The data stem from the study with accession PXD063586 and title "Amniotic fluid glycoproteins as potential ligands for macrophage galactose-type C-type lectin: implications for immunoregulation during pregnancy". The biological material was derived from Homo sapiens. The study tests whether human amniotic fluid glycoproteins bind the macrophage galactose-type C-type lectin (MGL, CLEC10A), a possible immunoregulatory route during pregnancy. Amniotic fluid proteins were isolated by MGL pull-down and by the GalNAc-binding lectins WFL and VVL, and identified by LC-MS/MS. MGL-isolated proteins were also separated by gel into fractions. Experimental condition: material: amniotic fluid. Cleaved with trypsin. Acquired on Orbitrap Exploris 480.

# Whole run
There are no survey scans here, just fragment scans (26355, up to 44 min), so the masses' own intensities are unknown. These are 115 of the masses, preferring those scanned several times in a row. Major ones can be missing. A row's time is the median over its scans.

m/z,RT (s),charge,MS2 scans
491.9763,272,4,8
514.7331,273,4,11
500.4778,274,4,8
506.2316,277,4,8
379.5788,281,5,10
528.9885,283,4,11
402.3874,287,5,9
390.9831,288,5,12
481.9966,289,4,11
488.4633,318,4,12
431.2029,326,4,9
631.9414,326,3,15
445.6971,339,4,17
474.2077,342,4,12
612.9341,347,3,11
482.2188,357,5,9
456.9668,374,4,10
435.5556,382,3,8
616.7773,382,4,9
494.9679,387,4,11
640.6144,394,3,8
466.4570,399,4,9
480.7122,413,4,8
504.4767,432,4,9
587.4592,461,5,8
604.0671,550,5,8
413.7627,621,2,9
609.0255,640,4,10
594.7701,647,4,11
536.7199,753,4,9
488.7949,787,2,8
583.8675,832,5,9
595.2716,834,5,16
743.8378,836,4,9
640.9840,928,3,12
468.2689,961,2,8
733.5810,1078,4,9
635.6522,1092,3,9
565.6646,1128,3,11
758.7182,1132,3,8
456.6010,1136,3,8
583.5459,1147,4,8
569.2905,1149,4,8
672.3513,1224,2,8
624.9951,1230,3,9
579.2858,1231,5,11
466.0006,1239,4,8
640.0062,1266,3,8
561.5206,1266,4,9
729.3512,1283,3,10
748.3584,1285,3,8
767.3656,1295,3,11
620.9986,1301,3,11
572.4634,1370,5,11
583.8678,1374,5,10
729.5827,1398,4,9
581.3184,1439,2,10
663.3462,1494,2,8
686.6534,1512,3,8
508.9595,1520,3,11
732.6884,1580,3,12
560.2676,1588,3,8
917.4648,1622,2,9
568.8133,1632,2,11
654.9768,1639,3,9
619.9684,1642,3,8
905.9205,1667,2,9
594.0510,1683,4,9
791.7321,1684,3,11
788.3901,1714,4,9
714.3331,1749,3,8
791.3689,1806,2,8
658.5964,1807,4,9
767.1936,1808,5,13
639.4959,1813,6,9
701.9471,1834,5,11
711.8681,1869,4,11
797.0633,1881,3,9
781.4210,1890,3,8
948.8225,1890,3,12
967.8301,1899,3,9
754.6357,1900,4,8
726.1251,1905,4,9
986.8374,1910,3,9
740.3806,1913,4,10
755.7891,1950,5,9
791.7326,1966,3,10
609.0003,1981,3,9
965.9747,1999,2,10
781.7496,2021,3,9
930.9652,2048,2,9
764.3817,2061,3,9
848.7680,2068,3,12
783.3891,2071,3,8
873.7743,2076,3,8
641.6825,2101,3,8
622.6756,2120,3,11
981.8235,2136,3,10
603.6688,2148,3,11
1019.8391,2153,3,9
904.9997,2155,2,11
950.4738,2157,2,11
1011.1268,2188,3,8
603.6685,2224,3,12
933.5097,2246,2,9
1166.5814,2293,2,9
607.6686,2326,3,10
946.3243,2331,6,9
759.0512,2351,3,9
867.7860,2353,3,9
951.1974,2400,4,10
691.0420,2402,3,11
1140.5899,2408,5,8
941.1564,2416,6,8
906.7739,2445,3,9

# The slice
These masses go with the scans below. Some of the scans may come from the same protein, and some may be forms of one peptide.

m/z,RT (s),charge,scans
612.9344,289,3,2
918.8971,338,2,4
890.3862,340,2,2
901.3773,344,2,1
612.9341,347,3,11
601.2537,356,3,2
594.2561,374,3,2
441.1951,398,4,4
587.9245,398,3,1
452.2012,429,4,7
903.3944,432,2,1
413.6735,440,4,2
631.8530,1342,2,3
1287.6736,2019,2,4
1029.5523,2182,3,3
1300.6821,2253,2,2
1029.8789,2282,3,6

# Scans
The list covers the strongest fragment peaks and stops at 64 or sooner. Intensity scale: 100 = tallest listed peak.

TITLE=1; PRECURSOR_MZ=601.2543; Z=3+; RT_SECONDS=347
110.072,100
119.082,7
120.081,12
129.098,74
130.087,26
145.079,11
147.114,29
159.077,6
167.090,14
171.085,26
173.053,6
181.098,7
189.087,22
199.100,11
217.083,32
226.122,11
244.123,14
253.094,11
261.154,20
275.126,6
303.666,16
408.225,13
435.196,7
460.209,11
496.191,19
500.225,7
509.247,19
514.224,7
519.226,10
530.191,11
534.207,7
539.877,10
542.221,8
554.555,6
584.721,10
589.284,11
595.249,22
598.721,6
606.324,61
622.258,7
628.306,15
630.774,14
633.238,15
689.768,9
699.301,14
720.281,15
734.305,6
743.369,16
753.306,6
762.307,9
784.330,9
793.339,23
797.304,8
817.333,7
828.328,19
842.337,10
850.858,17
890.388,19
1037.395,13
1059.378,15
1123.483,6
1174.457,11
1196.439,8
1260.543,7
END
Ion assignments: 147.114 y1 +K | 261.154 y2 +N | 408.225 y3 +F | 606.324 y5 +PT | 303.666 y5 2+ | 1123.483 y9 | 1260.543 y10 +H | 630.774 y10 2+ | 699.301 y11 2+ +H | 793.339 y13 2+ +TS | 850.858 y14 2+ +D | 217.083 b2 +TD | 542.221 b5 +TSH | 1059.378 b9 | 530.191 b9 2+ | 1196.439 b10 +H | 598.721 b10 2+ | 828.328 b14 2+ | 130.087 y1-NH3 | 622.258 y10-NH3 2+ | 734.305 y12-NH3 2+ | 784.330 y13-H2O 2+ | 842.337 y14-NH3 2+ | 762.307 b13-H2O 2+ | 189.087 a2 | 514.224 a5 | 595.249 precursor-H2O 3+ | 253.094 internal DH | 275.126 internal HH | 110.072 H immonium | 120.081 F immonium
Putative peptide: TDTSHHDQDHPTFNK plus a sodium ion in place of a proton (+21.982 Da), site not determined
Confidence: 90%
Also possible: nothing close
Source protein: Alpha-1-antitrypsin (SERPINA1, P01009)

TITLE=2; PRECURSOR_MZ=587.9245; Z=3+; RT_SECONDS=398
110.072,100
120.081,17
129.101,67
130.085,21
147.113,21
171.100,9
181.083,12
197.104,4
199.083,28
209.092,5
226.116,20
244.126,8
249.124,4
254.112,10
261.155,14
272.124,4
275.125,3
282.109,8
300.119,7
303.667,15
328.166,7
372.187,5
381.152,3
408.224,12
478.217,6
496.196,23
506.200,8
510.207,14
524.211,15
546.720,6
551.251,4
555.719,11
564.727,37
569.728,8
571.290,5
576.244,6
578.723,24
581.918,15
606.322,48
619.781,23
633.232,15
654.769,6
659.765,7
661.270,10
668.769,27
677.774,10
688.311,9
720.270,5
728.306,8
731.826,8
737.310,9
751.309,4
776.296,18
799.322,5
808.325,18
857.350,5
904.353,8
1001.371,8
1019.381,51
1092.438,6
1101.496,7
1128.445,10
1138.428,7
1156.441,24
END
Ion assignments: 147.113 y1 +K | 261.155 y2 +N | 408.224 y3 +F | 606.322 y5 +PT | 303.667 y5 2+ | 1101.496 y9 | 551.251 y9 2+ | 619.781 y10 2+ +H | 688.311 y11 2+ +H | 731.826 y12 2+ +S | 300.119 b3 +TD[Dehydrated]T | 524.211 b5 +SH | 661.270 b6 +H | 776.296 b7 +D | 904.353 b8 +Q | 1019.381 b9 +D | 1156.441 b10 +H | 578.723 b10 2+ | 677.774 b12 2+ +PT | 751.309 b13 2+ +F | 808.325 b14 2+ +N | 129.101 y1-H2O | 130.085 y1-NH3 | 244.126 y2-NH3 | 282.109 b3-H2O | 506.200 b5-H2O | 1001.371 b9-H2O | 1138.428 b10-H2O | 668.769 b12-H2O 2+ | 799.322 b14-H2O 2+ | 272.124 a3 | 1128.445 a10 | 581.918 precursor-H2O 3+ | 249.124 internal TF | 275.125 internal HH | 381.152 internal HDQ | 110.072 H immonium | 120.081 F immonium
Putative peptide: TD[Dehydrated]TSHHDQDHPTFNK
Confidence: 35%
Also possible: T[Dehydrated]DTSHHDQDHPTFNK (confidence 25%); TDT[Dehydrated]SHHDQDHPTFNK (confidence 25%)
Source protein: Alpha-1-antitrypsin (SERPINA1, P01009)

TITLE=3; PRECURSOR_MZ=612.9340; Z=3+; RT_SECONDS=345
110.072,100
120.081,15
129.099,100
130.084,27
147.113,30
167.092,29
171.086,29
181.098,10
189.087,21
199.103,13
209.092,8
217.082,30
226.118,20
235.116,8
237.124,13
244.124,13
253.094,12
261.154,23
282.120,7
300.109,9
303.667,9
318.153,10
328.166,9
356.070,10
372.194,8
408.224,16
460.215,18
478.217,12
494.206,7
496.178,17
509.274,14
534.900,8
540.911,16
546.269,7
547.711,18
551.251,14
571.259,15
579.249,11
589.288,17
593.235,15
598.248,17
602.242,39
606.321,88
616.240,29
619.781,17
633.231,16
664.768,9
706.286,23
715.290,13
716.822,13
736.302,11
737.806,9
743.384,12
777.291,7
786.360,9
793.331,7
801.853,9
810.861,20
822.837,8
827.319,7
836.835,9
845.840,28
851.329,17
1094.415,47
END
Relative to scan 1, the neutral mass is about 35.04 Da heavier. Shared peaks include that scan's b2, y1, y2, y3, y5 and y5 2+. Shifted by that mass, divided by the ion's charge: scan 1's b9 to 1094.415, b9 2+ to 547.711, b10 2+ to 616.240, b14 2+ to 845.840, y11 2+ to 716.822.
Ion assignments: 147.113 y1 +K | 261.154 y2 +N | 408.224 y3 +F | 509.274 y4 +T | 606.321 y5 +P | 303.667 y5 2+ | 743.384 y6 +H | 372.194 y6 2+ | 551.251 y9 2+ +DQD | 619.781 y10 2+ +H | 716.822 y11 2+ +H[Carbamidomethyl] | 810.861 y13 2+ +TS | 540.911 y13 3+ | 579.249 y14 3+ +D | 217.082 b2 +TD | 736.302 b6 | 851.329 b7 +D | 1094.415 b9 +QD | 547.711 b9 2+ | 616.240 b10 2+ +H | 664.768 b11 2+ +P | 715.290 b12 2+ +T | 845.840 b14 2+ +FN | 801.853 y13-H2O 2+ | 706.286 b12-H2O 2+ | 836.835 b14-H2O 2+ | 189.087 a2 | 253.094 internal HD | 282.120 internal SH[Carbamidomethyl] | 496.178 internal HDQD | 110.072 H immonium | 120.081 F immonium
Putative peptide: TDTSH[Carbamidomethyl]HDQDHPTFNK
Confidence: 80%
Also possible: TDTSHH[Carbamidomethyl]DQDHPTFNK (confidence 5%)
Source protein: Alpha-1-antitrypsin (SERPINA1, P01009)

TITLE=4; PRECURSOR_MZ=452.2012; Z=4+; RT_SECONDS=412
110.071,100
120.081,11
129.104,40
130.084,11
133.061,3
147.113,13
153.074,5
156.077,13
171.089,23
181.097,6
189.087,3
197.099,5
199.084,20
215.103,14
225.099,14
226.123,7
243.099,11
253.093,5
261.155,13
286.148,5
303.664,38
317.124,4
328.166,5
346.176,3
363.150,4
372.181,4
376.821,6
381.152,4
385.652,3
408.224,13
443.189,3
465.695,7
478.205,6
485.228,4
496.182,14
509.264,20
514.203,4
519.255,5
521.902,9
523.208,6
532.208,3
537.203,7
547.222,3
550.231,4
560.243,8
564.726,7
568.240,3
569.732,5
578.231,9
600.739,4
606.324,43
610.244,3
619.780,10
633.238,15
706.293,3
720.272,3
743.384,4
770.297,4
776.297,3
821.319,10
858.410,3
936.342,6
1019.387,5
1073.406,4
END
Relative to scan 1, the neutral mass is about 4.03 Da heavier. Shared peaks include that scan's y1, y2, y3, y5 and y5 2+. Moved by the same mass, divided by the ion's charge: scan 1's b9 2+ to 532.208, b10 2+ to 600.739.
Ion assignments: 147.113 y1 +K | 261.155 y2 +N | 408.224 y3 +F | 509.264 y4 +T | 606.324 y5 +P | 303.664 y5 2+ | 743.384 y6 +H | 858.410 y7 +D | 619.780 y10 2+ +HDQ | 521.902 y13 3+ +TSH | 560.243 y14 3+ +D | 243.099 b2 +[Delta:H(2)C(2)]-TD | 568.240 b5 +TSH | 532.208 b9 2+ | 600.739 b10 2+ +H | 129.104 y1-H2O | 130.084 y1-NH3 | 485.228 y8-NH3 2+ | 550.231 b5-H2O | 465.695 b8-H2O 2+ | 523.208 b9-H2O 2+ | 215.103 a2 | 189.087 internal TS | 225.099 internal SH | 253.093 internal HD | 328.166 internal PTF-H2O | 346.176 internal PTF | 381.152 internal HDQ | 478.205 internal QDHP | 110.071 H immonium | 120.081 F immonium
Putative peptide: [Delta:H(2)C(2)]-TDTSHHDQDHPTFNK
Confidence: 85%
Also possible: nothing close
Source protein: Alpha-1-antitrypsin (SERPINA1, P01009)

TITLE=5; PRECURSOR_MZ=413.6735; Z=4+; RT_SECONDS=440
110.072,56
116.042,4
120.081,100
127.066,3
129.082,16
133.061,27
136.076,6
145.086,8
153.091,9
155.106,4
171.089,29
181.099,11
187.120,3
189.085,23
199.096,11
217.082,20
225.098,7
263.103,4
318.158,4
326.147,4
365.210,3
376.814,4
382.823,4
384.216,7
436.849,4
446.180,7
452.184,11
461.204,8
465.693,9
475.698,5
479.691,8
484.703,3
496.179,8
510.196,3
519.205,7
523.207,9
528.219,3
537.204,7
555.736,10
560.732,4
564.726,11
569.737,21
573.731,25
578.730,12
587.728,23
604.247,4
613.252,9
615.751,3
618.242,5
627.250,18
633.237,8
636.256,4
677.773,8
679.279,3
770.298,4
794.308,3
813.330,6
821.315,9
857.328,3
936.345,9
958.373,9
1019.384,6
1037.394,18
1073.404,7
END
Ion assignments: 133.061 y1 +N | 555.736 y9 2+ | 217.082 b2 +TD | 679.279 b6 | 794.308 b7 +D | 1037.394 b9 +QD | 519.205 b9 2+ | 587.728 b10 2+ +H | 636.256 b11 2+ +P | 263.103 y2-NH3 | 461.204 y4-NH3 | 615.751 y10-NH3 2+ | 1019.384 b9-H2O | 510.196 b9-H2O 2+ | 578.730 b10-H2O 2+ | 627.250 b11-H2O 2+ | 677.773 b12-H2O 2+ | 189.085 a2 | 225.098 internal SH | 326.147 internal TSH | 496.179 internal HDQD | 110.072 H immonium | 120.081 F immonium
Putative peptide: TDTSHHDQDHPTFN
Confidence: 99%
Also possible: nothing close
Source protein: Alpha-1-antitrypsin (SERPINA1, P01009)

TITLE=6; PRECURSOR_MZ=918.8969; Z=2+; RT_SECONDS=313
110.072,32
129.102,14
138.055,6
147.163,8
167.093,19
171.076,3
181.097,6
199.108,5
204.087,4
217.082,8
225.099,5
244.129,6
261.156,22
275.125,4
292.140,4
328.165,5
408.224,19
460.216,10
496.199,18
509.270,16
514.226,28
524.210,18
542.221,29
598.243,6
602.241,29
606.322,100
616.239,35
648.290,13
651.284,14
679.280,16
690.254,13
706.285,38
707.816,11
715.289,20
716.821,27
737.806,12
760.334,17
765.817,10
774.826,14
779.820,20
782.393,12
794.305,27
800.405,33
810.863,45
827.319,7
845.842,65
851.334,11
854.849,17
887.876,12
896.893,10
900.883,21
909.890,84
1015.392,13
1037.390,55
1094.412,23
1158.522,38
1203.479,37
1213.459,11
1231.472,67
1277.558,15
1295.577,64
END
Against scan 4, this peptide measures about 31.00 Da heavier. Recurring here: scan 4's y2, y3, y4 and y5. Moved by the same mass, divided by the ion's charge: that scan's b10 2+ to 616.239.
Ion assignments: 261.156 y2 +NK | 408.224 y3 +F | 509.270 y4 +T | 606.322 y5 +P | 800.405 y6 +H[Carbamidomethyl] | 1158.522 y9 +DQD | 1295.577 y10 +H | 648.290 y10 2+ | 716.821 y11 2+ +H | 760.334 y12 2+ +S | 810.863 y13 2+ +T | 217.082 b2 +TD | 542.221 b5 +TSH | 679.280 b6 +H | 794.305 b7 +D | 1037.390 b9 +QD | 1231.472 b10 +H[Carbamidomethyl] | 616.239 b10 2+ | 715.289 b12 2+ +PT | 845.842 b14 2+ +FN | 129.102 y1-H2O | 244.129 y2-NH3 | 782.393 y6-H2O | 1277.558 y10-H2O | 707.816 y11-H2O 2+ | 524.210 b5-H2O | 1213.459 b10-H2O | 706.285 b12-H2O 2+ | 779.820 b13-H2O 2+ | 514.226 a5 | 651.284 a6 | 1203.479 a10 | 909.890 precursor-H2O 2+ | 181.097 internal PT-H2O | 199.108 internal PT | 225.099 internal SH | 275.125 internal HH | 292.140 internal H[Carbamidomethyl]P | 460.216 internal PTFN | 110.072 H immonium
Putative peptide: TDTSHHDQDH[Carbamidomethyl]PTFNK
Confidence: 75%
Also possible: nothing close
Source protein: Alpha-1-antitrypsin (SERPINA1, P01009), if the peptide is right

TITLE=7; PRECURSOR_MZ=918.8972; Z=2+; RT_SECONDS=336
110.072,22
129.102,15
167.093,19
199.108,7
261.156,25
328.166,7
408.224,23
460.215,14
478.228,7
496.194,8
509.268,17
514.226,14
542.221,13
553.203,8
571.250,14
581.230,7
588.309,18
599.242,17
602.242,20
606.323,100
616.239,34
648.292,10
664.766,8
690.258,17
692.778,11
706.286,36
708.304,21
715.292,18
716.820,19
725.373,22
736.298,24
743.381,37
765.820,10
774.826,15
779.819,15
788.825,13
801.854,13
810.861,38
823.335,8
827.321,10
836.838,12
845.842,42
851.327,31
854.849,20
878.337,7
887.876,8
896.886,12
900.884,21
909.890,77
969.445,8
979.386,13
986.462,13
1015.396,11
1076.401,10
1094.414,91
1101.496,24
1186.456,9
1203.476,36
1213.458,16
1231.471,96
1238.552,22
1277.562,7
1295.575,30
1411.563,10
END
Relative to scan 4, this peptide measures about 31.00 Da heavier. Shared peaks include scan 4's y2, y3, y4, y5 and y6. Shifted by that mass, divided by the ion's charge: that scan's b10 2+ to 616.239.
Ion assignments: 261.156 y2 +NK | 408.224 y3 +F | 509.268 y4 +T | 606.323 y5 +P | 743.381 y6 +H | 986.462 y8 +QD | 1101.496 y9 +D | 1295.575 y10 +H[Carbamidomethyl] | 648.292 y10 2+ | 716.820 y11 2+ +H | 810.861 y13 2+ +TS | 542.221 b5 | 736.298 b6 +H[Carbamidomethyl] | 851.327 b7 +D | 979.386 b8 +Q | 1094.414 b9 +D | 1231.471 b10 +H | 616.239 b10 2+ | 664.766 b11 2+ +P | 715.292 b12 2+ +T | 788.825 b13 2+ +F | 845.842 b14 2+ +N | 129.102 y1-H2O | 588.309 y5-H2O | 725.373 y6-H2O | 969.445 y8-NH3 | 1277.562 y10-H2O | 708.304 y11-NH3 2+ | 801.854 y13-H2O 2+ | 1076.401 b9-H2O | 1213.458 b10-H2O | 1411.563 b12-H2O | 706.286 b12-H2O 2+ | 779.819 b13-H2O 2+ | 836.838 b14-H2O 2+ | 514.226 a5 | 823.335 a7 | 1203.476 a10 | 909.890 precursor-H2O 2+ | 199.108 internal PT | 460.215 internal PTFN | 553.203 internal H[Carbamidomethyl]DQD | 110.072 H immonium
Putative peptide: TDTSHH[Carbamidomethyl]DQDHPTFNK
Confidence: 65%
Also possible: TDTSH[Carbamidomethyl]HDQDHPTFNK (confidence 10%)
Source protein: Alpha-1-antitrypsin (SERPINA1, P01009), if the peptide is right

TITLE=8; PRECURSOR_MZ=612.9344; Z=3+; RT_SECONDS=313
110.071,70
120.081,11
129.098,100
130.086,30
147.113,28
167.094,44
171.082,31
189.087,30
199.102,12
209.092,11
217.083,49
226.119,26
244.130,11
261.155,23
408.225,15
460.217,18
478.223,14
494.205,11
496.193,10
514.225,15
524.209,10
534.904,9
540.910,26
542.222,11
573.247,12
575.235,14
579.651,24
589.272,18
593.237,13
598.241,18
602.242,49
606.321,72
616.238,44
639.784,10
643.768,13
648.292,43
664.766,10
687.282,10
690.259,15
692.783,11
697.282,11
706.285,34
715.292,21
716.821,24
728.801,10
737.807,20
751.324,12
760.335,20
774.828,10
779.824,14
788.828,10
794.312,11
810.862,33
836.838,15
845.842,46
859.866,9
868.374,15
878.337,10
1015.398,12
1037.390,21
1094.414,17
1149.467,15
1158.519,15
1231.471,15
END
Relative to scan 4, this peptide measures about 31.01 Da heavier. Recurring here: scan 4's y1, y2, y3 and y5. Moved by the same mass, divided by the ion's charge: that scan's b10 2+ to 616.238.
Ion assignments: 147.113 y1 +K | 261.155 y2 +N | 408.225 y3 +F | 606.321 y5 +PT | 1158.519 y9 | 648.292 y10 2+ +H | 716.821 y11 2+ +H | 760.335 y12 2+ +S | 810.862 y13 2+ +T | 540.910 y13 3+ | 868.374 y14 2+ +D | 217.083 b2 +TD | 542.222 b5 +TSH | 794.312 b7 +HD | 1037.390 b9 +QD | 1231.471 b10 +H[Carbamidomethyl] | 616.238 b10 2+ | 664.766 b11 2+ +P | 715.292 b12 2+ +T | 788.828 b13 2+ +F | 845.842 b14 2+ +N | 130.086 y1-NH3 | 244.130 y2-NH3 | 639.784 y10-NH3 2+ | 751.324 y12-H2O 2+ | 859.866 y14-NH3 2+ | 524.209 b5-H2O | 706.285 b12-H2O 2+ | 779.824 b13-H2O 2+ | 836.838 b14-H2O 2+ | 189.087 a2 | 514.225 a5 | 460.217 internal PTFN | 110.071 H immonium | 120.081 F immonium
Putative peptide: TDTSHHDQDH[Carbamidomethyl]PTFNK
Confidence: 60%
Also possible: TDTSHHDQD[Carbamidomethyl]HPTFNK (confidence 10%)
Source protein: Alpha-1-antitrypsin (SERPINA1, P01009), if the peptide is right

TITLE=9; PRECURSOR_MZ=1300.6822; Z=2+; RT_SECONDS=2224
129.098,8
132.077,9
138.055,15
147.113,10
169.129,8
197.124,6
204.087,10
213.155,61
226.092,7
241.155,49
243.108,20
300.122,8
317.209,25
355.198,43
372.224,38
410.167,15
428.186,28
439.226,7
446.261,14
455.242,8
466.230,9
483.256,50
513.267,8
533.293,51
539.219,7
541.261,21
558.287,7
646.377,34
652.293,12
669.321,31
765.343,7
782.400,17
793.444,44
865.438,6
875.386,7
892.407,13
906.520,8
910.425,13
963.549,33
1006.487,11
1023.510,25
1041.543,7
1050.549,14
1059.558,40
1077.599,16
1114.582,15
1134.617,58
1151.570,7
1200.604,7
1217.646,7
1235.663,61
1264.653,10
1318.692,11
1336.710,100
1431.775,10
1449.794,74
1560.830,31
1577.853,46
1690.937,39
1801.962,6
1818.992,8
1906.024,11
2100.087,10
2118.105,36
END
Ion assignments: 147.113 y1 +K | 446.261 y4 +EGL | 533.293 y5 +S | 646.377 y6 +L | 793.444 y7 +F | 963.549 y9 +GL | 1077.599 y10 +N | 1134.617 y11 +G | 1235.663 y12 +T | 1336.710 y13 +T | 1449.794 y14 +L | 1577.853 y15 +Q | 1690.937 y16 +L | 1818.992 y17 +Q | 1906.024 y18 +S | 2118.105 y20 +PD | 1059.558 y20 2+ | 241.155 b2 +[Delta:H(2)C(2)]-TL | 355.198 b3 +N | 483.256 b4 +Q | 910.425 b8 | 1023.510 b9 +L | 1151.570 b10 +Q | 1264.653 b11 +L | 1217.646 y12-H2O | 1318.692 y13-H2O | 1431.775 y14-H2O | 1560.830 y15-NH3 | 1801.962 y17-NH3 | 2100.087 y20-H2O | 1050.549 y20-H2O 2+ | 1114.582 y21-H2O 2+ | 466.230 b4-NH3 | 765.343 b7-NH3 | 892.407 b8-H2O | 1006.487 b9-NH3 | 243.108 internal NQ | 541.261 internal PDSQL | 669.321 internal PDSQLQ
Putative peptide: [Delta:H(2)C(2)]-TLNQPDSQLQLTTGNGLFLSEGLK
Confidence: 30%
Also possible: nothing close
Source protein: Alpha-1-antitrypsin (SERPINA1, P01009), if the peptide is right

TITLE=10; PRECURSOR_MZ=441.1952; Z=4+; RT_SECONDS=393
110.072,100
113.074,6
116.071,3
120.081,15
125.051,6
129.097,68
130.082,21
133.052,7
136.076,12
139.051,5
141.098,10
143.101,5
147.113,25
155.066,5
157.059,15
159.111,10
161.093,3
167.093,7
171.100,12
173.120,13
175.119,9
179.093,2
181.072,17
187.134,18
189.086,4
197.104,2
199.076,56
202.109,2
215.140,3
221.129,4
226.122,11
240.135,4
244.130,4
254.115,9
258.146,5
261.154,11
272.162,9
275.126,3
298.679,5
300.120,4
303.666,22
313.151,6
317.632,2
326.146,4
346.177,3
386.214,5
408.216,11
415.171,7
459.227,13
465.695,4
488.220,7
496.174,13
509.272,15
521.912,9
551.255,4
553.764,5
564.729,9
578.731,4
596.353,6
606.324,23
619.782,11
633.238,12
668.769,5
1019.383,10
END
Ion assignments: 147.113 y1 +K | 261.154 y2 +N | 509.272 y4 +TF | 606.324 y5 +P | 303.666 y5 2+ | 551.255 y9 2+ | 619.782 y10 2+ +H | 488.220 y12 3+ +SH | 300.120 b3 +TD[Dehydrated]T | 1019.383 b9 | 244.130 y2-NH3 | 668.769 b12-H2O 2+ | 326.146 internal TSH | 346.177 internal PTF | 110.072 H immonium | 120.081 F immonium
Putative peptide: TD[Dehydrated]TSHHDQDHPTFNK
Confidence: 45%
Also possible: T[Dehydrated]DTSHHDQDHPTFNK (confidence 35%)
Source protein: Alpha-1-antitrypsin (SERPINA1, P01009), if the peptide is right

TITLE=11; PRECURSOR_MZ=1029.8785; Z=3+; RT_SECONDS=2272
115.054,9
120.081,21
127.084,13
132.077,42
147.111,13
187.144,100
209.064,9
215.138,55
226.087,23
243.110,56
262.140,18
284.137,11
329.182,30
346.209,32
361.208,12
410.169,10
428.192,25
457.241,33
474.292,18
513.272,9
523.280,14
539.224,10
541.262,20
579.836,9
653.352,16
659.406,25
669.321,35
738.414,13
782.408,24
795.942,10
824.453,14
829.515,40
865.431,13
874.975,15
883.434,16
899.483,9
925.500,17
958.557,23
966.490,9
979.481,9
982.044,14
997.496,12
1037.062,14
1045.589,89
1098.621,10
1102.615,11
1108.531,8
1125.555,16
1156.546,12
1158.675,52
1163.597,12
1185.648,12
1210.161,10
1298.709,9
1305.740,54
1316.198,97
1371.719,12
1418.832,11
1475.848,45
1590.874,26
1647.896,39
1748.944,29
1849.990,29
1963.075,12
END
Ion assignments: 147.111 y1 +K | 262.140 y2 +D | 361.208 y3 +V | 474.292 y4 +L | 1590.874 y14 | 795.942 y14 2+ | 1647.896 y15 +G | 824.453 y15 2+ | 1748.944 y16 +T | 874.975 y16 2+ | 1849.990 y17 +T | 925.500 y17 2+ | 1963.075 y18 +L | 982.044 y18 2+ | 1102.615 y20 2+ +LQ | 1210.161 y22 2+ +SQ | 1316.198 y24 2+ +PD | 215.138 b2 +TL | 329.182 b3 +N | 457.241 b4 +Q | 669.321 b6 +PD | 997.496 b9 +SQL | 1125.555 b10 +Q | 1037.062 y19-H2O 2+ | 1371.719 y25-NH3 2+ | 979.481 b9-H2O | 1108.531 b10-NH3 | 187.144 a2 | 243.110 internal NQ | 541.262 internal PDSQL | 120.081 F immonium
Putative peptide: TLNQPDSQLQLTTGNGLFLSEGLK[Carboxymethyl]LVDK
Confidence: 60%
Also possible: nothing close
Source protein: Alpha-1-antitrypsin (SERPINA1, P01009), if the peptide is right

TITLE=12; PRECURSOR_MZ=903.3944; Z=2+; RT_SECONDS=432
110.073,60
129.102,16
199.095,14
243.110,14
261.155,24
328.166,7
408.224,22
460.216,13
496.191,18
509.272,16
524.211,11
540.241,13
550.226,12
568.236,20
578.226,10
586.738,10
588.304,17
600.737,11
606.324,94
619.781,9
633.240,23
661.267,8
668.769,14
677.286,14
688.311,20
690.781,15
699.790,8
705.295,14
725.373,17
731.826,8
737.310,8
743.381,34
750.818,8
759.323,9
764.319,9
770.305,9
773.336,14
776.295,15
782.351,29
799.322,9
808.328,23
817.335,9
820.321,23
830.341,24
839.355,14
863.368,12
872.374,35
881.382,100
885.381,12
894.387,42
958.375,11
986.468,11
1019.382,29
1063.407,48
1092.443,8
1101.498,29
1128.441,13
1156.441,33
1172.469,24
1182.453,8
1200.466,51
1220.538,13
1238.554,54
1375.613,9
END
Same neutral mass as scan 4, in a different charge state and at about the same time. Recurring here: scan 4's b5, b10 2+, y2, y3, y4, y5, y6 and y10 2+.
Ion assignments: 261.155 y2 +NK | 408.224 y3 +F | 509.272 y4 +T | 606.324 y5 +P | 743.381 y6 +H | 986.468 y8 +QD | 1101.498 y9 +D | 1238.554 y10 +H | 619.781 y10 2+ | 1375.613 y11 +H | 688.311 y11 2+ | 731.826 y12 2+ +S | 782.351 y13 2+ +T | 568.236 b5 | 705.295 b6 +H | 820.321 b7 +D | 1063.407 b9 +QD | 1200.466 b10 +H | 600.737 b10 2+ | 699.790 b12 2+ +PT | 830.341 b14 2+ +FN | 129.102 y1-H2O | 725.373 y6-H2O | 1220.538 y10-H2O | 550.226 b5-H2O | 1182.453 b10-H2O | 690.781 b12-H2O 2+ | 764.319 b13-H2O 2+ | 540.241 a5 | 1172.469 a10 | 894.387 precursor-H2O 2+ | 460.216 internal PTFN | 110.073 H immonium
Putative peptide: [Delta:H(2)C(2)]-TDTSHHDQDHPTFNK
Confidence: 90%
Also possible: nothing close
Source protein: Alpha-1-antitrypsin (SERPINA1, P01009)

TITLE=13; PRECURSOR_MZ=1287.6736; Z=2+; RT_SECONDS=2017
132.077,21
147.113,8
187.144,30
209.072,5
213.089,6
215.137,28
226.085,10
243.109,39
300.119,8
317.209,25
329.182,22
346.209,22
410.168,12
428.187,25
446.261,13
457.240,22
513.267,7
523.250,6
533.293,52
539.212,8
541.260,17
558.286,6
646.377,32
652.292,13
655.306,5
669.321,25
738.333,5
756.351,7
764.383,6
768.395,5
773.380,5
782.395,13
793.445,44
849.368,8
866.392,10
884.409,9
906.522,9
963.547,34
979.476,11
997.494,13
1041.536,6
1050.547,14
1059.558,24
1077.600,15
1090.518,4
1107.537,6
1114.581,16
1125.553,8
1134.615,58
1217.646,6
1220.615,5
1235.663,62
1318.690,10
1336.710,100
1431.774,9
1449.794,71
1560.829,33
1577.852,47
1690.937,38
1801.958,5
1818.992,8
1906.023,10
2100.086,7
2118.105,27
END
Ion assignments: 147.113 y1 +K | 446.261 y4 +EGL | 533.293 y5 +S | 646.377 y6 +L | 793.445 y7 +F | 906.522 y8 +L | 963.547 y9 +G | 1077.600 y10 +N | 1134.615 y11 +G | 1235.663 y12 +T | 1336.710 y13 +T | 1449.794 y14 +L | 1577.852 y15 +Q | 1690.937 y16 +L | 1818.992 y17 +Q | 1906.023 y18 +S | 2118.105 y20 +PD | 1059.558 y20 2+ | 215.137 b2 +TL | 329.182 b3 +N | 457.240 b4 +Q | 669.321 b6 +PD | 756.351 b7 +S | 884.409 b8 +Q | 997.494 b9 +L | 1125.553 b10 +Q | 1217.646 y12-H2O | 1318.690 y13-H2O | 1431.774 y14-H2O | 1560.829 y15-NH3 | 1801.958 y17-NH3 | 2100.086 y20-H2O | 1050.547 y20-H2O 2+ | 1114.581 y21-H2O 2+ | 652.292 b6-NH3 | 866.392 b8-H2O | 979.476 b9-H2O | 1107.537 b10-H2O | 187.144 a2 | 213.089 internal PD | 243.109 internal NQ | 300.119 internal PDS | 541.260 internal PDSQL
Putative peptide: TLNQPDSQLQLTTGNGLFLSEGLK
Confidence: 99%
Also possible: nothing close
Source protein: Alpha-1-antitrypsin (SERPINA1, P01009)

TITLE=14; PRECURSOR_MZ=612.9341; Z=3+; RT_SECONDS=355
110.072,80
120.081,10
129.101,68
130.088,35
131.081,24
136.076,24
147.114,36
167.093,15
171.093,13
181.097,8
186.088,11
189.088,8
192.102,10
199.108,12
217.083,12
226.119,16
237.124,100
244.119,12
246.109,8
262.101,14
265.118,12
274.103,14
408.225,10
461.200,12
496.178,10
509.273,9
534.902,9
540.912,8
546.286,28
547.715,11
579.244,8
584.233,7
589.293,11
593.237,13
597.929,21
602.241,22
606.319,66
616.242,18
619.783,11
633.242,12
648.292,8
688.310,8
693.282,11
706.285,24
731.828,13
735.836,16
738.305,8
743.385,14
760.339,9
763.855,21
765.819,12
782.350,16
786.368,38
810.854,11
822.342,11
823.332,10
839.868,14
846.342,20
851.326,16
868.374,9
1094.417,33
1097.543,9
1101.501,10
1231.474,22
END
Compared with scan 4, the neutral mass is about 31.00 Da heavier. Shared peaks include that scan's y1, y3, y4, y5, y6 and y10 2+. Moved by the same mass, divided by the ion's charge: that scan's b2 to 274.103, b9 2+ to 547.715, b10 2+ to 616.242.
Ion assignments: 147.114 y1 +K | 131.081 y2 2+ +N | 408.225 y3 +F | 509.273 y4 +T | 606.319 y5 +P | 743.385 y6 +H | 1101.501 y9 +DQD | 619.783 y10 2+ +H | 688.310 y11 2+ +H | 731.828 y12 2+ +S | 782.350 y13 2+ +T | 839.868 y14 2+ +D | 274.103 b2 +[Carbamidomethyl]-TD | 851.326 b7 | 1094.417 b9 +QD | 547.715 b9 2+ | 1231.474 b10 +H | 616.242 b10 2+ | 129.101 y1-H2O | 130.088 y1-NH3 | 589.293 y5-NH3 | 706.285 b12-H2O 2+ | 246.109 a2 | 823.332 a7 | 181.097 internal PT-H2O | 189.088 internal TS | 199.108 internal PT | 217.083 internal DT | 496.178 internal HDQD | 110.072 H immonium | 120.081 F immonium
Putative peptide: [Carbamidomethyl]-TDTSHHDQDHPTFNK
Confidence: 60%
Also possible: TD[Carbamidomethyl]TSHHDQDHPTFNK (confidence 10%)
Source protein: Alpha-1-antitrypsin (SERPINA1, P01009), if the peptide is right

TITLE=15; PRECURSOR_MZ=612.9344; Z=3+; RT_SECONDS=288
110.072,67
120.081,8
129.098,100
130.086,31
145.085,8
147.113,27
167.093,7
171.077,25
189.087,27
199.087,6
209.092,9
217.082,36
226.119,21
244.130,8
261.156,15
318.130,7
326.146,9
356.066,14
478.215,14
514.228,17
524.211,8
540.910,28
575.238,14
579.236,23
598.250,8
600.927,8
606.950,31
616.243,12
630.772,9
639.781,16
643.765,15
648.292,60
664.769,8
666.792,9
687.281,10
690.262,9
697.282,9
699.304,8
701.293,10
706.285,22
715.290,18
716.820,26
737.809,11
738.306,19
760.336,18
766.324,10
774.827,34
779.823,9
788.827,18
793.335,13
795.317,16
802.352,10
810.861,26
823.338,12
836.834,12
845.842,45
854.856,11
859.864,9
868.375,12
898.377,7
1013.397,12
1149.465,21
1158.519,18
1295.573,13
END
Compared with scan 4, the neutral mass is about 31.01 Da heavier. Shared peaks include that scan's y1 and y2. Moved by the same mass, divided by the ion's charge: that scan's b10 2+ to 616.243.
Ion assignments: 147.113 y1 +K | 261.156 y2 +N | 1158.519 y9 | 1295.573 y10 +H | 648.292 y10 2+ | 716.820 y11 2+ +H | 760.336 y12 2+ +S | 810.861 y13 2+ +T | 540.910 y13 3+ | 868.375 y14 2+ +D | 217.082 b2 +TD | 318.130 b3 +T | 616.243 b10 2+ | 664.769 b11 2+ +P | 715.290 b12 2+ +T | 788.827 b13 2+ +F | 845.842 b14 2+ +N | 130.086 y1-NH3 | 244.130 y2-NH3 | 639.781 y10-NH3 2+ | 802.352 y13-NH3 2+ | 859.864 y14-NH3 2+ | 524.211 b5-H2O | 706.285 b12-H2O 2+ | 779.823 b13-H2O 2+ | 836.834 b14-H2O 2+ | 189.087 a2 | 326.146 internal TSH | 110.072 H immonium | 120.081 F immonium
Putative peptide: TDTSHHDQDH[Carbamidomethyl]PTFNK
Confidence: 50%
Also possible: TDTSHHD[Carbamidomethyl]QDHPTFNK (confidence 10%); TDTSHHDQD[Carbamidomethyl]HPTFNK (confidence 10%)
Source protein: Alpha-1-antitrypsin (SERPINA1, P01009), if the peptide is right

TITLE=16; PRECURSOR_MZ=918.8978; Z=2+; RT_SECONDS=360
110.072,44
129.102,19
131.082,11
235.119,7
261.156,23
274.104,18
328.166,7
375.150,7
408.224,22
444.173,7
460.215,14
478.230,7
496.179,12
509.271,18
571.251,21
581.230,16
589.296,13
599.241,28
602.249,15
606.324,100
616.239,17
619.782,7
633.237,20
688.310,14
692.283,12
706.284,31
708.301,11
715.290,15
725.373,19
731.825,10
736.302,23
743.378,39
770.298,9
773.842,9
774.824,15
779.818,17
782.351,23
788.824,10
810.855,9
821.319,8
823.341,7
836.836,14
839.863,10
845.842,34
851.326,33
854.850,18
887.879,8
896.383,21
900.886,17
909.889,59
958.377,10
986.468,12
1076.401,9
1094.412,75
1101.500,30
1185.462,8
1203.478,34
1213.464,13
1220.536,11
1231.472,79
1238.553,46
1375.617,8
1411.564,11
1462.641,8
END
Compared with scan 4, the neutral mass is about 31.01 Da heavier. The peaks in common include that scan's y2, y3, y4, y5, y6 and y10 2+. Moved by the same mass, divided by the ion's charge: that scan's b2 to 274.104, b5 to 599.241, b10 2+ to 616.239.
Ion assignments: 261.156 y2 +NK | 408.224 y3 +F | 509.271 y4 +T | 606.324 y5 +P | 743.378 y6 +H | 986.468 y8 +QD | 1101.500 y9 +D | 1238.553 y10 +H | 619.782 y10 2+ | 1375.617 y11 +H | 688.310 y11 2+ | 1462.641 y12 +S | 731.825 y12 2+ | 782.351 y13 2+ +T | 839.863 y14 2+ +D | 274.104 b2 +[Carbamidomethyl]-TD | 375.150 b3 +T | 599.241 b5 +SH | 736.302 b6 +H | 851.326 b7 +D | 1094.412 b9 +QD | 1231.472 b10 +H | 616.239 b10 2+ | 715.290 b12 2+ +PT | 788.824 b13 2+ +F | 845.842 b14 2+ +N | 129.102 y1-H2O | 589.296 y5-NH3 | 725.373 y6-H2O | 1220.536 y10-H2O | 773.842 y13-NH3 2+ | 444.173 b4-H2O | 581.230 b5-H2O | 1076.401 b9-H2O | 1213.464 b10-H2O | 1411.564 b12-H2O | 706.284 b12-H2O 2+ | 779.818 b13-H2O 2+ | 836.836 b14-H2O 2+ | 131.082 a1 | 571.251 a5 | 708.301 a6 | 1203.478 a10 | 909.889 precursor-H2O 2+ | 235.119 internal HP | 460.215 internal PTFN | 496.179 internal HDQD | 110.072 H immonium
Putative peptide: [Carbamidomethyl]-TDTSHHDQDHPTFNK
Confidence: 85%
Also possible: nothing close
Source protein: Alpha-1-antitrypsin (SERPINA1, P01009)

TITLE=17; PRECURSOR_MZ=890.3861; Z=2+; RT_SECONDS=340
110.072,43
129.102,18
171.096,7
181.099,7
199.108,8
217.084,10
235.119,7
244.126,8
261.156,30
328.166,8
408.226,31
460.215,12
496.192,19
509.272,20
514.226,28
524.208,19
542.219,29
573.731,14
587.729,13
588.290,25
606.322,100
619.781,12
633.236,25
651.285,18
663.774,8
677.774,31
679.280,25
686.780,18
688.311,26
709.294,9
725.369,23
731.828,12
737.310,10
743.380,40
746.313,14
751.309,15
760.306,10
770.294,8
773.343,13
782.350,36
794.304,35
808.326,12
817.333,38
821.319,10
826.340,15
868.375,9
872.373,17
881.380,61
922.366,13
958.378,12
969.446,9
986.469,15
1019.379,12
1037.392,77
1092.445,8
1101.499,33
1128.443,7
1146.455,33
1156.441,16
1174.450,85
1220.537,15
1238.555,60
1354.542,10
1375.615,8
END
Compared with scan 16, the neutral mass is about 57.02 Da lighter. The peaks in common include scan 16's y8, y9, y10, y10 2+, y11, y11 2+, y12 2+ and y13 2+. Moved by the same mass: scan 16's b2 to 217.084, b5 to 542.219, b6 to 679.280, b7 to 794.304, b9 to 1037.392.
Ion assignments: 261.156 y2 +NK | 408.226 y3 +F | 509.272 y4 +T | 606.322 y5 +P | 743.380 y6 +H | 986.469 y8 +QD | 1101.499 y9 +D | 1238.555 y10 +H | 619.781 y10 2+ | 1375.615 y11 +H | 688.311 y11 2+ | 731.828 y12 2+ +S | 782.350 y13 2+ +T | 217.084 b2 +TD | 542.219 b5 +TSH | 679.280 b6 +H | 794.304 b7 +D | 922.366 b8 +Q | 1037.392 b9 +D | 1174.450 b10 +H | 587.729 b10 2+ | 686.780 b12 2+ +PT | 817.333 b14 2+ +FN | 129.102 y1-H2O | 244.126 y2-NH3 | 725.369 y6-H2O | 969.446 y8-NH3 | 1220.537 y10-H2O | 773.343 y13-H2O 2+ | 524.208 b5-H2O | 1019.379 b9-H2O | 1156.441 b10-H2O | 1354.542 b12-H2O | 677.774 b12-H2O 2+ | 751.309 b13-H2O 2+ | 808.326 b14-H2O 2+ | 514.226 a5 | 651.285 a6 | 1146.455 a10 | 881.380 precursor-H2O 2+ | 181.099 internal PT-H2O | 199.108 internal PT | 235.119 internal HP | 110.072 H immonium
Putative peptide: TDTSHHDQDHPTFNK
Confidence: 99%
Also possible: nothing close
Source protein: Alpha-1-antitrypsin (SERPINA1, P01009)

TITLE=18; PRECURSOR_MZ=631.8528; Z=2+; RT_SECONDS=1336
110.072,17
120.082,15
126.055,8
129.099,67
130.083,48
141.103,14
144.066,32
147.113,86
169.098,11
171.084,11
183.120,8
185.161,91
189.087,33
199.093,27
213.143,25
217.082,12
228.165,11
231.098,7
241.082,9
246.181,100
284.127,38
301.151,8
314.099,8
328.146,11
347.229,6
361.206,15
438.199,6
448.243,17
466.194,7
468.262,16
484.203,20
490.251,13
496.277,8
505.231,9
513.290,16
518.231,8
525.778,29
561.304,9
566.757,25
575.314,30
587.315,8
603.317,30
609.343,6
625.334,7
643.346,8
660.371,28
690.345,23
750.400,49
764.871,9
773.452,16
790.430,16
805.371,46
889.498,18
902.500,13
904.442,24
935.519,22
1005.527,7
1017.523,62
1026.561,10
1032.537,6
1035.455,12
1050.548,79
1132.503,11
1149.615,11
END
Ion assignments: 147.113 y1 +K | 246.181 y2 +V | 361.206 y3 +D | 490.251 y4 +E | 750.400 y6 +FL | 935.519 y7 +K[Carbamidomethyl] | 468.262 y7 2+ | 1050.548 y8 +D | 525.778 y8 2+ | 1149.615 y9 +V | 575.314 y9 2+ | 660.371 b5 | 773.452 b6 +L | 902.500 b7 +E | 1017.523 b8 +D | 1032.537 y8-H2O | 496.277 b4-NH3 | 643.346 b5-NH3 | 301.151 internal DK[Carbamidomethyl] | 505.231 internal FLED | 561.304 internal DK[Carbamidomethyl]FL | 120.082 F immonium
Putative peptide: LVDK[Carbamidomethyl]FLEDVK
Confidence: 75%
Also possible: nothing close
Source protein: Alpha-1-antitrypsin (SERPINA1, P01009), if the peptide is right

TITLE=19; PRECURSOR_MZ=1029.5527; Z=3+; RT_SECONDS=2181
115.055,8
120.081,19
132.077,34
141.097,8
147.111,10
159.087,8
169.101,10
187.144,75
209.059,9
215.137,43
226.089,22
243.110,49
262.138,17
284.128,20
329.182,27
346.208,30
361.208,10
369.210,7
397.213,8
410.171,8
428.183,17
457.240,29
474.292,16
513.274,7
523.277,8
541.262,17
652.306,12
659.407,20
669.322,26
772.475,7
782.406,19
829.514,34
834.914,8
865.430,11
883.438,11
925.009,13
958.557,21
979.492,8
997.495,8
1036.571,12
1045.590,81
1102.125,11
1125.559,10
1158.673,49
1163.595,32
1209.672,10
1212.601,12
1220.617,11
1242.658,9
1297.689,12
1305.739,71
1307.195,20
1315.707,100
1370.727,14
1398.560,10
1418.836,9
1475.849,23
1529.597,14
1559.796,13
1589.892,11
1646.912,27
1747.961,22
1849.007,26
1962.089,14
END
Relative to scan 13, this peptide measures about 512.30 Da heavier. Shared peaks include scan 13's b2, b3, b4, b6, b9, b10 and y1. Moved by the same mass: that scan's y4 to 958.557 (y8 here), y5 to 1045.590 (y9 here), y6 to 1158.673 (y10 here), y7 to 1305.739 (y11 here), y8 to 1418.836 (y12 here).
Ion assignments: 147.111 y1 +K | 262.138 y2 +D | 361.208 y3 +V | 474.292 y4 +L | 659.407 y5 +K[Carbamidomethyl] | 829.514 y7 +GL | 958.557 y8 +E | 1045.590 y9 +S | 1158.673 y10 +L | 1305.739 y11 +F | 1418.836 y12 +L | 1475.849 y13 +G | 1589.892 y14 +N | 1646.912 y15 +G | 1747.961 y16 +T | 1849.007 y17 +T | 925.009 y17 2+ | 1962.089 y18 +L | 1102.125 y20 2+ +LQ | 1209.672 y22 2+ +SQ | 1315.707 y24 2+ +PD | 215.137 b2 +TL | 329.182 b3 +N | 457.240 b4 +Q | 669.322 b6 +PD | 997.495 b9 +SQL | 1125.559 b10 +Q | 1036.571 y19-H2O 2+ | 1370.727 y25-H2O 2+ | 979.492 b9-H2O | 1220.617 b11-H2O | 187.144 a2 | 243.110 internal NQ | 541.262 internal PDSQL | 120.081 F immonium
Putative peptide: TLNQPDSQLQLTTGNGLFLSEGLK[Carbamidomethyl]LVDK
Confidence: 90%
Also possible: nothing close
Source protein: Alpha-1-antitrypsin (SERPINA1, P01009)

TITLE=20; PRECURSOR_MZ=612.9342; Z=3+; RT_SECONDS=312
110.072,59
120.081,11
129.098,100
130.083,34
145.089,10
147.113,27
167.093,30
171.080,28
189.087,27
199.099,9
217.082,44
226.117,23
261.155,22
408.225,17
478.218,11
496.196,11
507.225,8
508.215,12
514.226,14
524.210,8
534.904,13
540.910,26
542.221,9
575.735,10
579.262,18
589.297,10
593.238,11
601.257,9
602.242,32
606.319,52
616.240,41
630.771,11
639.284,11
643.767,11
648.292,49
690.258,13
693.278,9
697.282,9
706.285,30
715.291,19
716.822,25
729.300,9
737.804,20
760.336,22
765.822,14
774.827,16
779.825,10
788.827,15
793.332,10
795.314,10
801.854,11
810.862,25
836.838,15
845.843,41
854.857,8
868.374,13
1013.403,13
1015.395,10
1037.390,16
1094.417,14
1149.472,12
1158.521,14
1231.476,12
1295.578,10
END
Same neutral mass as scan 16, at another charge. A modification may sit on another residue here, which would move the fragments between the two sites. Recurring here: scan 16's b10, b10 2+, b12 2+, b13 2+, b14 2+, y2, y3 and y5.
Ion assignments: 147.113 y1 +K | 261.155 y2 +N | 408.225 y3 +F | 606.319 y5 +PT | 1158.521 y9 | 1295.578 y10 +H | 648.292 y10 2+ | 716.822 y11 2+ +H | 760.336 y12 2+ +S | 507.225 y12 3+ | 810.862 y13 2+ +T | 540.910 y13 3+ | 868.374 y14 2+ +D | 217.082 b2 +TD | 542.221 b5 +TSH | 1037.390 b9 | 1231.476 b10 +H[Carbamidomethyl] | 616.240 b10 2+ | 715.291 b12 2+ +PT | 788.827 b13 2+ +F | 845.843 b14 2+ +N | 589.297 y5-NH3 | 639.284 y10-H2O 2+ | 801.854 y13-H2O 2+ | 524.210 b5-H2O | 706.285 b12-H2O 2+ | 779.825 b13-H2O 2+ | 836.838 b14-H2O 2+ | 189.087 a2 | 514.226 a5 | 508.215 internal DH[Carbamidomethyl]PT | 110.072 H immonium | 120.081 F immonium
Putative peptide: TDTSHHDQDH[Carbamidomethyl]PTFNK
Confidence: 55%
Also possible: TDTSHHD[Carbamidomethyl]QDHPTFNK (confidence 5%); TDTSHHDQD[Carbamidomethyl]HPTFNK (confidence 5%)
Source protein: Alpha-1-antitrypsin (SERPINA1, P01009), if the peptide is right

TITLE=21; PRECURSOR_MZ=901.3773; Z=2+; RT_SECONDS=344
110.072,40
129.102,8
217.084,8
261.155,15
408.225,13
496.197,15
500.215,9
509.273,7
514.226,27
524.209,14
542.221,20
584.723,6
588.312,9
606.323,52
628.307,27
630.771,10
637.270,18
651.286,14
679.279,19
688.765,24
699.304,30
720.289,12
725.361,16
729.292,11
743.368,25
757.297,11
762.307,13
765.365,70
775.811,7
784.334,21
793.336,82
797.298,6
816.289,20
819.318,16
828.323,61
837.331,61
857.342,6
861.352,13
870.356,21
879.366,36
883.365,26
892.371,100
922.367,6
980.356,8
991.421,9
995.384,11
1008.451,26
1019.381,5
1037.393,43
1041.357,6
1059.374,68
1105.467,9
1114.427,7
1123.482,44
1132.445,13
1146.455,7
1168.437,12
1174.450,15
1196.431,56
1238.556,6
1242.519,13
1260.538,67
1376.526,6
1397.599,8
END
The same neutral mass as scan 1, in a different charge state and at about the same time. A modification may sit on another residue here, which would move the fragments between the two sites. Recurring here: scan 1's y2, y3, y5, y9, y10, y10 2+, y11 2+ and y13 2+.
Ion assignments: 261.155 y2 +NK | 408.225 y3 +F | 509.273 y4 +T | 606.323 y5 +P | 1008.451 y8 +QD[Cation:Na]H | 1123.482 y9 +D | 1260.538 y10 +H | 630.771 y10 2+ | 1397.599 y11 +H | 699.304 y11 2+ | 793.336 y13 2+ +TS | 217.084 b2 +TD | 542.221 b5 +TSH | 679.279 b6 +H | 922.367 b8 +DQ | 1059.374 b9 +D[Cation:Na] | 1196.431 b10 +H | 828.323 b14 2+ | 129.102 y1-H2O | 588.312 y5-H2O | 991.421 y8-NH3 | 1105.467 y9-H2O | 1242.519 y10-H2O | 784.334 y13-H2O 2+ | 524.209 b5-H2O | 1041.357 b9-H2O | 1376.526 b12-H2O | 688.765 b12-H2O 2+ | 762.307 b13-H2O 2+ | 819.318 b14-H2O 2+ | 514.226 a5 | 651.286 a6 | 1168.437 a10 | 892.371 precursor-H2O 2+ | 110.072 H immonium
Putative peptide: TDTSHHDQDHPTFNK + a sodium ion in place of a proton (+21.982 Da) (site open)
Confidence: 90%
Also possible: nothing close
Source protein: Alpha-1-antitrypsin (SERPINA1, P01009)

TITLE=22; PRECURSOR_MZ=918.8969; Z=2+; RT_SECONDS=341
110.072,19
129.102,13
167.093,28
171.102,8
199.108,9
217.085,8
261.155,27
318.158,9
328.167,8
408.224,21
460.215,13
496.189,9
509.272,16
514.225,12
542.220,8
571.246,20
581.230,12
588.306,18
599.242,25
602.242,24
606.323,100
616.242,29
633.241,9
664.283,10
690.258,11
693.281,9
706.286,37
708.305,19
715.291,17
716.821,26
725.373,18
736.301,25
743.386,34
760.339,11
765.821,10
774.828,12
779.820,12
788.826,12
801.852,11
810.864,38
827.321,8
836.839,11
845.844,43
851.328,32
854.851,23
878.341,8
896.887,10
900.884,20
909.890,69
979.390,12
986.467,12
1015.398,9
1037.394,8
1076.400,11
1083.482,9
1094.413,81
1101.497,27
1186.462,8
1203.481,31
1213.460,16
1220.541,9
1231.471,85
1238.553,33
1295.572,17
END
Same precursor as scan 16 and at about the same time. A modification may sit on another residue here, which would move the fragments between the two sites. Shared peaks include scan 16's y2, y3, y4, y5, y6, y8, y9 and y10.
Ion assignments: 261.155 y2 +NK | 408.224 y3 +F | 509.272 y4 +T | 606.323 y5 +P | 743.386 y6 +H | 986.467 y8 +QD | 1101.497 y9 +D | 1238.553 y10 +H | 716.821 y11 2+ +H[Carbamidomethyl] | 760.339 y12 2+ +S | 810.864 y13 2+ +T | 217.085 b2 +TD | 599.242 b5 +TSH[Carbamidomethyl] | 736.301 b6 +H | 851.328 b7 +D | 979.390 b8 +Q | 1094.413 b9 +D | 1231.471 b10 +H | 616.242 b10 2+ | 715.291 b12 2+ +PT | 788.826 b13 2+ +F | 845.844 b14 2+ +N | 129.102 y1-H2O | 725.373 y6-H2O | 1083.482 y9-H2O | 1220.541 y10-H2O | 708.305 y11-NH3 2+ | 801.852 y13-H2O 2+ | 581.230 b5-H2O | 1076.400 b9-H2O | 1213.460 b10-H2O | 706.286 b12-H2O 2+ | 779.820 b13-H2O 2+ | 836.839 b14-H2O 2+ | 571.246 a5 | 1203.481 a10 | 909.890 precursor-H2O 2+ | 199.108 internal PT | 110.072 H immonium
Putative peptide: TDTSH[Carbamidomethyl]HDQDHPTFNK
Confidence: 75%
Also possible: nothing close
Source protein: Alpha-1-antitrypsin (SERPINA1, P01009), if the peptide is right

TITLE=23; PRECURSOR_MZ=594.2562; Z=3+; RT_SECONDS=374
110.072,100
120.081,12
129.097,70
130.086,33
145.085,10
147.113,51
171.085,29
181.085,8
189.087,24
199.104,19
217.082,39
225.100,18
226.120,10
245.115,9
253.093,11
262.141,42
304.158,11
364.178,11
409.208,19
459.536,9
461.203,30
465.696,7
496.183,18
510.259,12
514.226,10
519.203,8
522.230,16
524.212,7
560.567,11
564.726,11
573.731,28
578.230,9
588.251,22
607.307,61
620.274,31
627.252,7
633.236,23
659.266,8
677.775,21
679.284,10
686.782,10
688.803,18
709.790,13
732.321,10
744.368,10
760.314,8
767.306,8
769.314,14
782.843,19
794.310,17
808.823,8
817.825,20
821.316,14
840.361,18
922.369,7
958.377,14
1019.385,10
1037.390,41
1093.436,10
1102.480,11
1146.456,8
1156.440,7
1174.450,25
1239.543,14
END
Compared with scan 17, the neutral mass is about 0.99 Da heavier. Shared peaks include that scan's b2, b6, b7, b8, b9, b10 and b12 2+. Shifted by that mass, divided by the ion's charge: scan 17's b14 2+ to 817.825, y2 to 262.141, y3 to 409.208, y4 to 510.259, y5 to 607.307.
Ion assignments: 147.113 y1 +K | 262.141 y2 +N[Deamidated] | 409.208 y3 +F | 510.259 y4 +T | 607.307 y5 +P | 304.158 y5 2+ | 744.368 y6 +H | 1102.480 y9 +DQD | 1239.543 y10 +H | 620.274 y10 2+ | 688.803 y11 2+ +H | 732.321 y12 2+ +S | 782.843 y13 2+ +T | 522.230 y13 3+ | 840.361 y14 2+ +D | 217.082 b2 +TD | 679.284 b6 | 794.310 b7 +D | 922.369 b8 +Q | 1037.390 b9 +D | 519.203 b9 2+ | 1174.450 b10 +H | 686.782 b12 2+ +PT | 760.314 b13 2+ +F | 817.825 b14 2+ +N[Deamidated] | 130.086 y1-NH3 | 245.115 y2-NH3 | 364.178 y6-NH3 2+ | 524.212 b5-H2O | 1019.385 b9-H2O | 1156.440 b10-H2O | 627.252 b11-H2O 2+ | 677.775 b12-H2O 2+ | 808.823 b14-H2O 2+ | 189.087 a2 | 1146.456 a10 | 588.251 precursor-H2O 3+ | 225.100 internal SH | 253.093 internal HD | 461.203 internal PTFN[Deamidated] | 496.183 internal HDQD | 110.072 H immonium | 120.081 F immonium
Putative peptide: TDTSHHDQDHPTFN[Deamidated]K
Confidence: 99%
Also possible: nothing close
Source protein: Alpha-1-antitrypsin (SERPINA1, P01009)

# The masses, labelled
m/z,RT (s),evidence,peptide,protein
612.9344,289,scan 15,TDTSHHDQDH[Carbamidomethyl]PTFNK (uncertain),"SERPINA1, if the peptide is right"
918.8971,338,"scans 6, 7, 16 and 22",[Carbamidomethyl]-TDTSHHDQDHPTFNK,SERPINA1
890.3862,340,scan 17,TDTSHHDQDHPTFNK,SERPINA1
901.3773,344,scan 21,"TDTSHHDQDHPTFNK and a sodium ion in place of a proton (+21.982 Da), position not fixed by the fragments",SERPINA1
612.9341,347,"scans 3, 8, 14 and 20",TDTSH[Carbamidomethyl]HDQDHPTFNK (site uncertain),SERPINA1
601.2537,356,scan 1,"TDTSHHDQDHPTFNK, carrying a sodium ion in place of a proton (+21.982 Da) at an undetermined site",SERPINA1
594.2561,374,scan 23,TDTSHHDQDHPTFN[Deamidated]K,SERPINA1
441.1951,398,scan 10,TD[Dehydrated]TSHHDQDHPTFNK (only a guess),"SERPINA1, if the peptide is right"
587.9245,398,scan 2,TD[Dehydrated]TSHHDQDHPTFNK (site uncertain),SERPINA1
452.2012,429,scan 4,[Delta:H(2)C(2)]-TDTSHHDQDHPTFNK,SERPINA1
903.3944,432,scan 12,[Delta:H(2)C(2)]-TDTSHHDQDHPTFNK,SERPINA1
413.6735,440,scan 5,TDTSHHDQDHPTFN,SERPINA1
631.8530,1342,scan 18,LVDK[Carbamidomethyl]FLEDVK (uncertain),"SERPINA1, if the peptide is right"
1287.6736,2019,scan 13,TLNQPDSQLQLTTGNGLFLSEGLK,SERPINA1
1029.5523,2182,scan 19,TLNQPDSQLQLTTGNGLFLSEGLK[Carbamidomethyl]LVDK,SERPINA1
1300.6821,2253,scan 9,[Delta:H(2)C(2)]-TLNQPDSQLQLTTGNGLFLSEGLK (only a guess),"SERPINA1, if the peptide is right"
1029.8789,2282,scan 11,TLNQPDSQLQLTTGNGLFLSEGLK[Carboxymethyl]LVDK (uncertain),"SERPINA1, if the peptide is right"

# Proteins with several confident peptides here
- Scans 1, 2, 3, 4, 5, 12, 13, 16, 17, 19, 21 and 23: 4 peptides of Alpha-1-antitrypsin (SERPINA1, P01009). These scans cover residues 35-49 and 126-153 of its 418 residues. Scans 6, 7, 8, 9, 10, 11, 14, 15, 18, 20 and 22 may belong here too.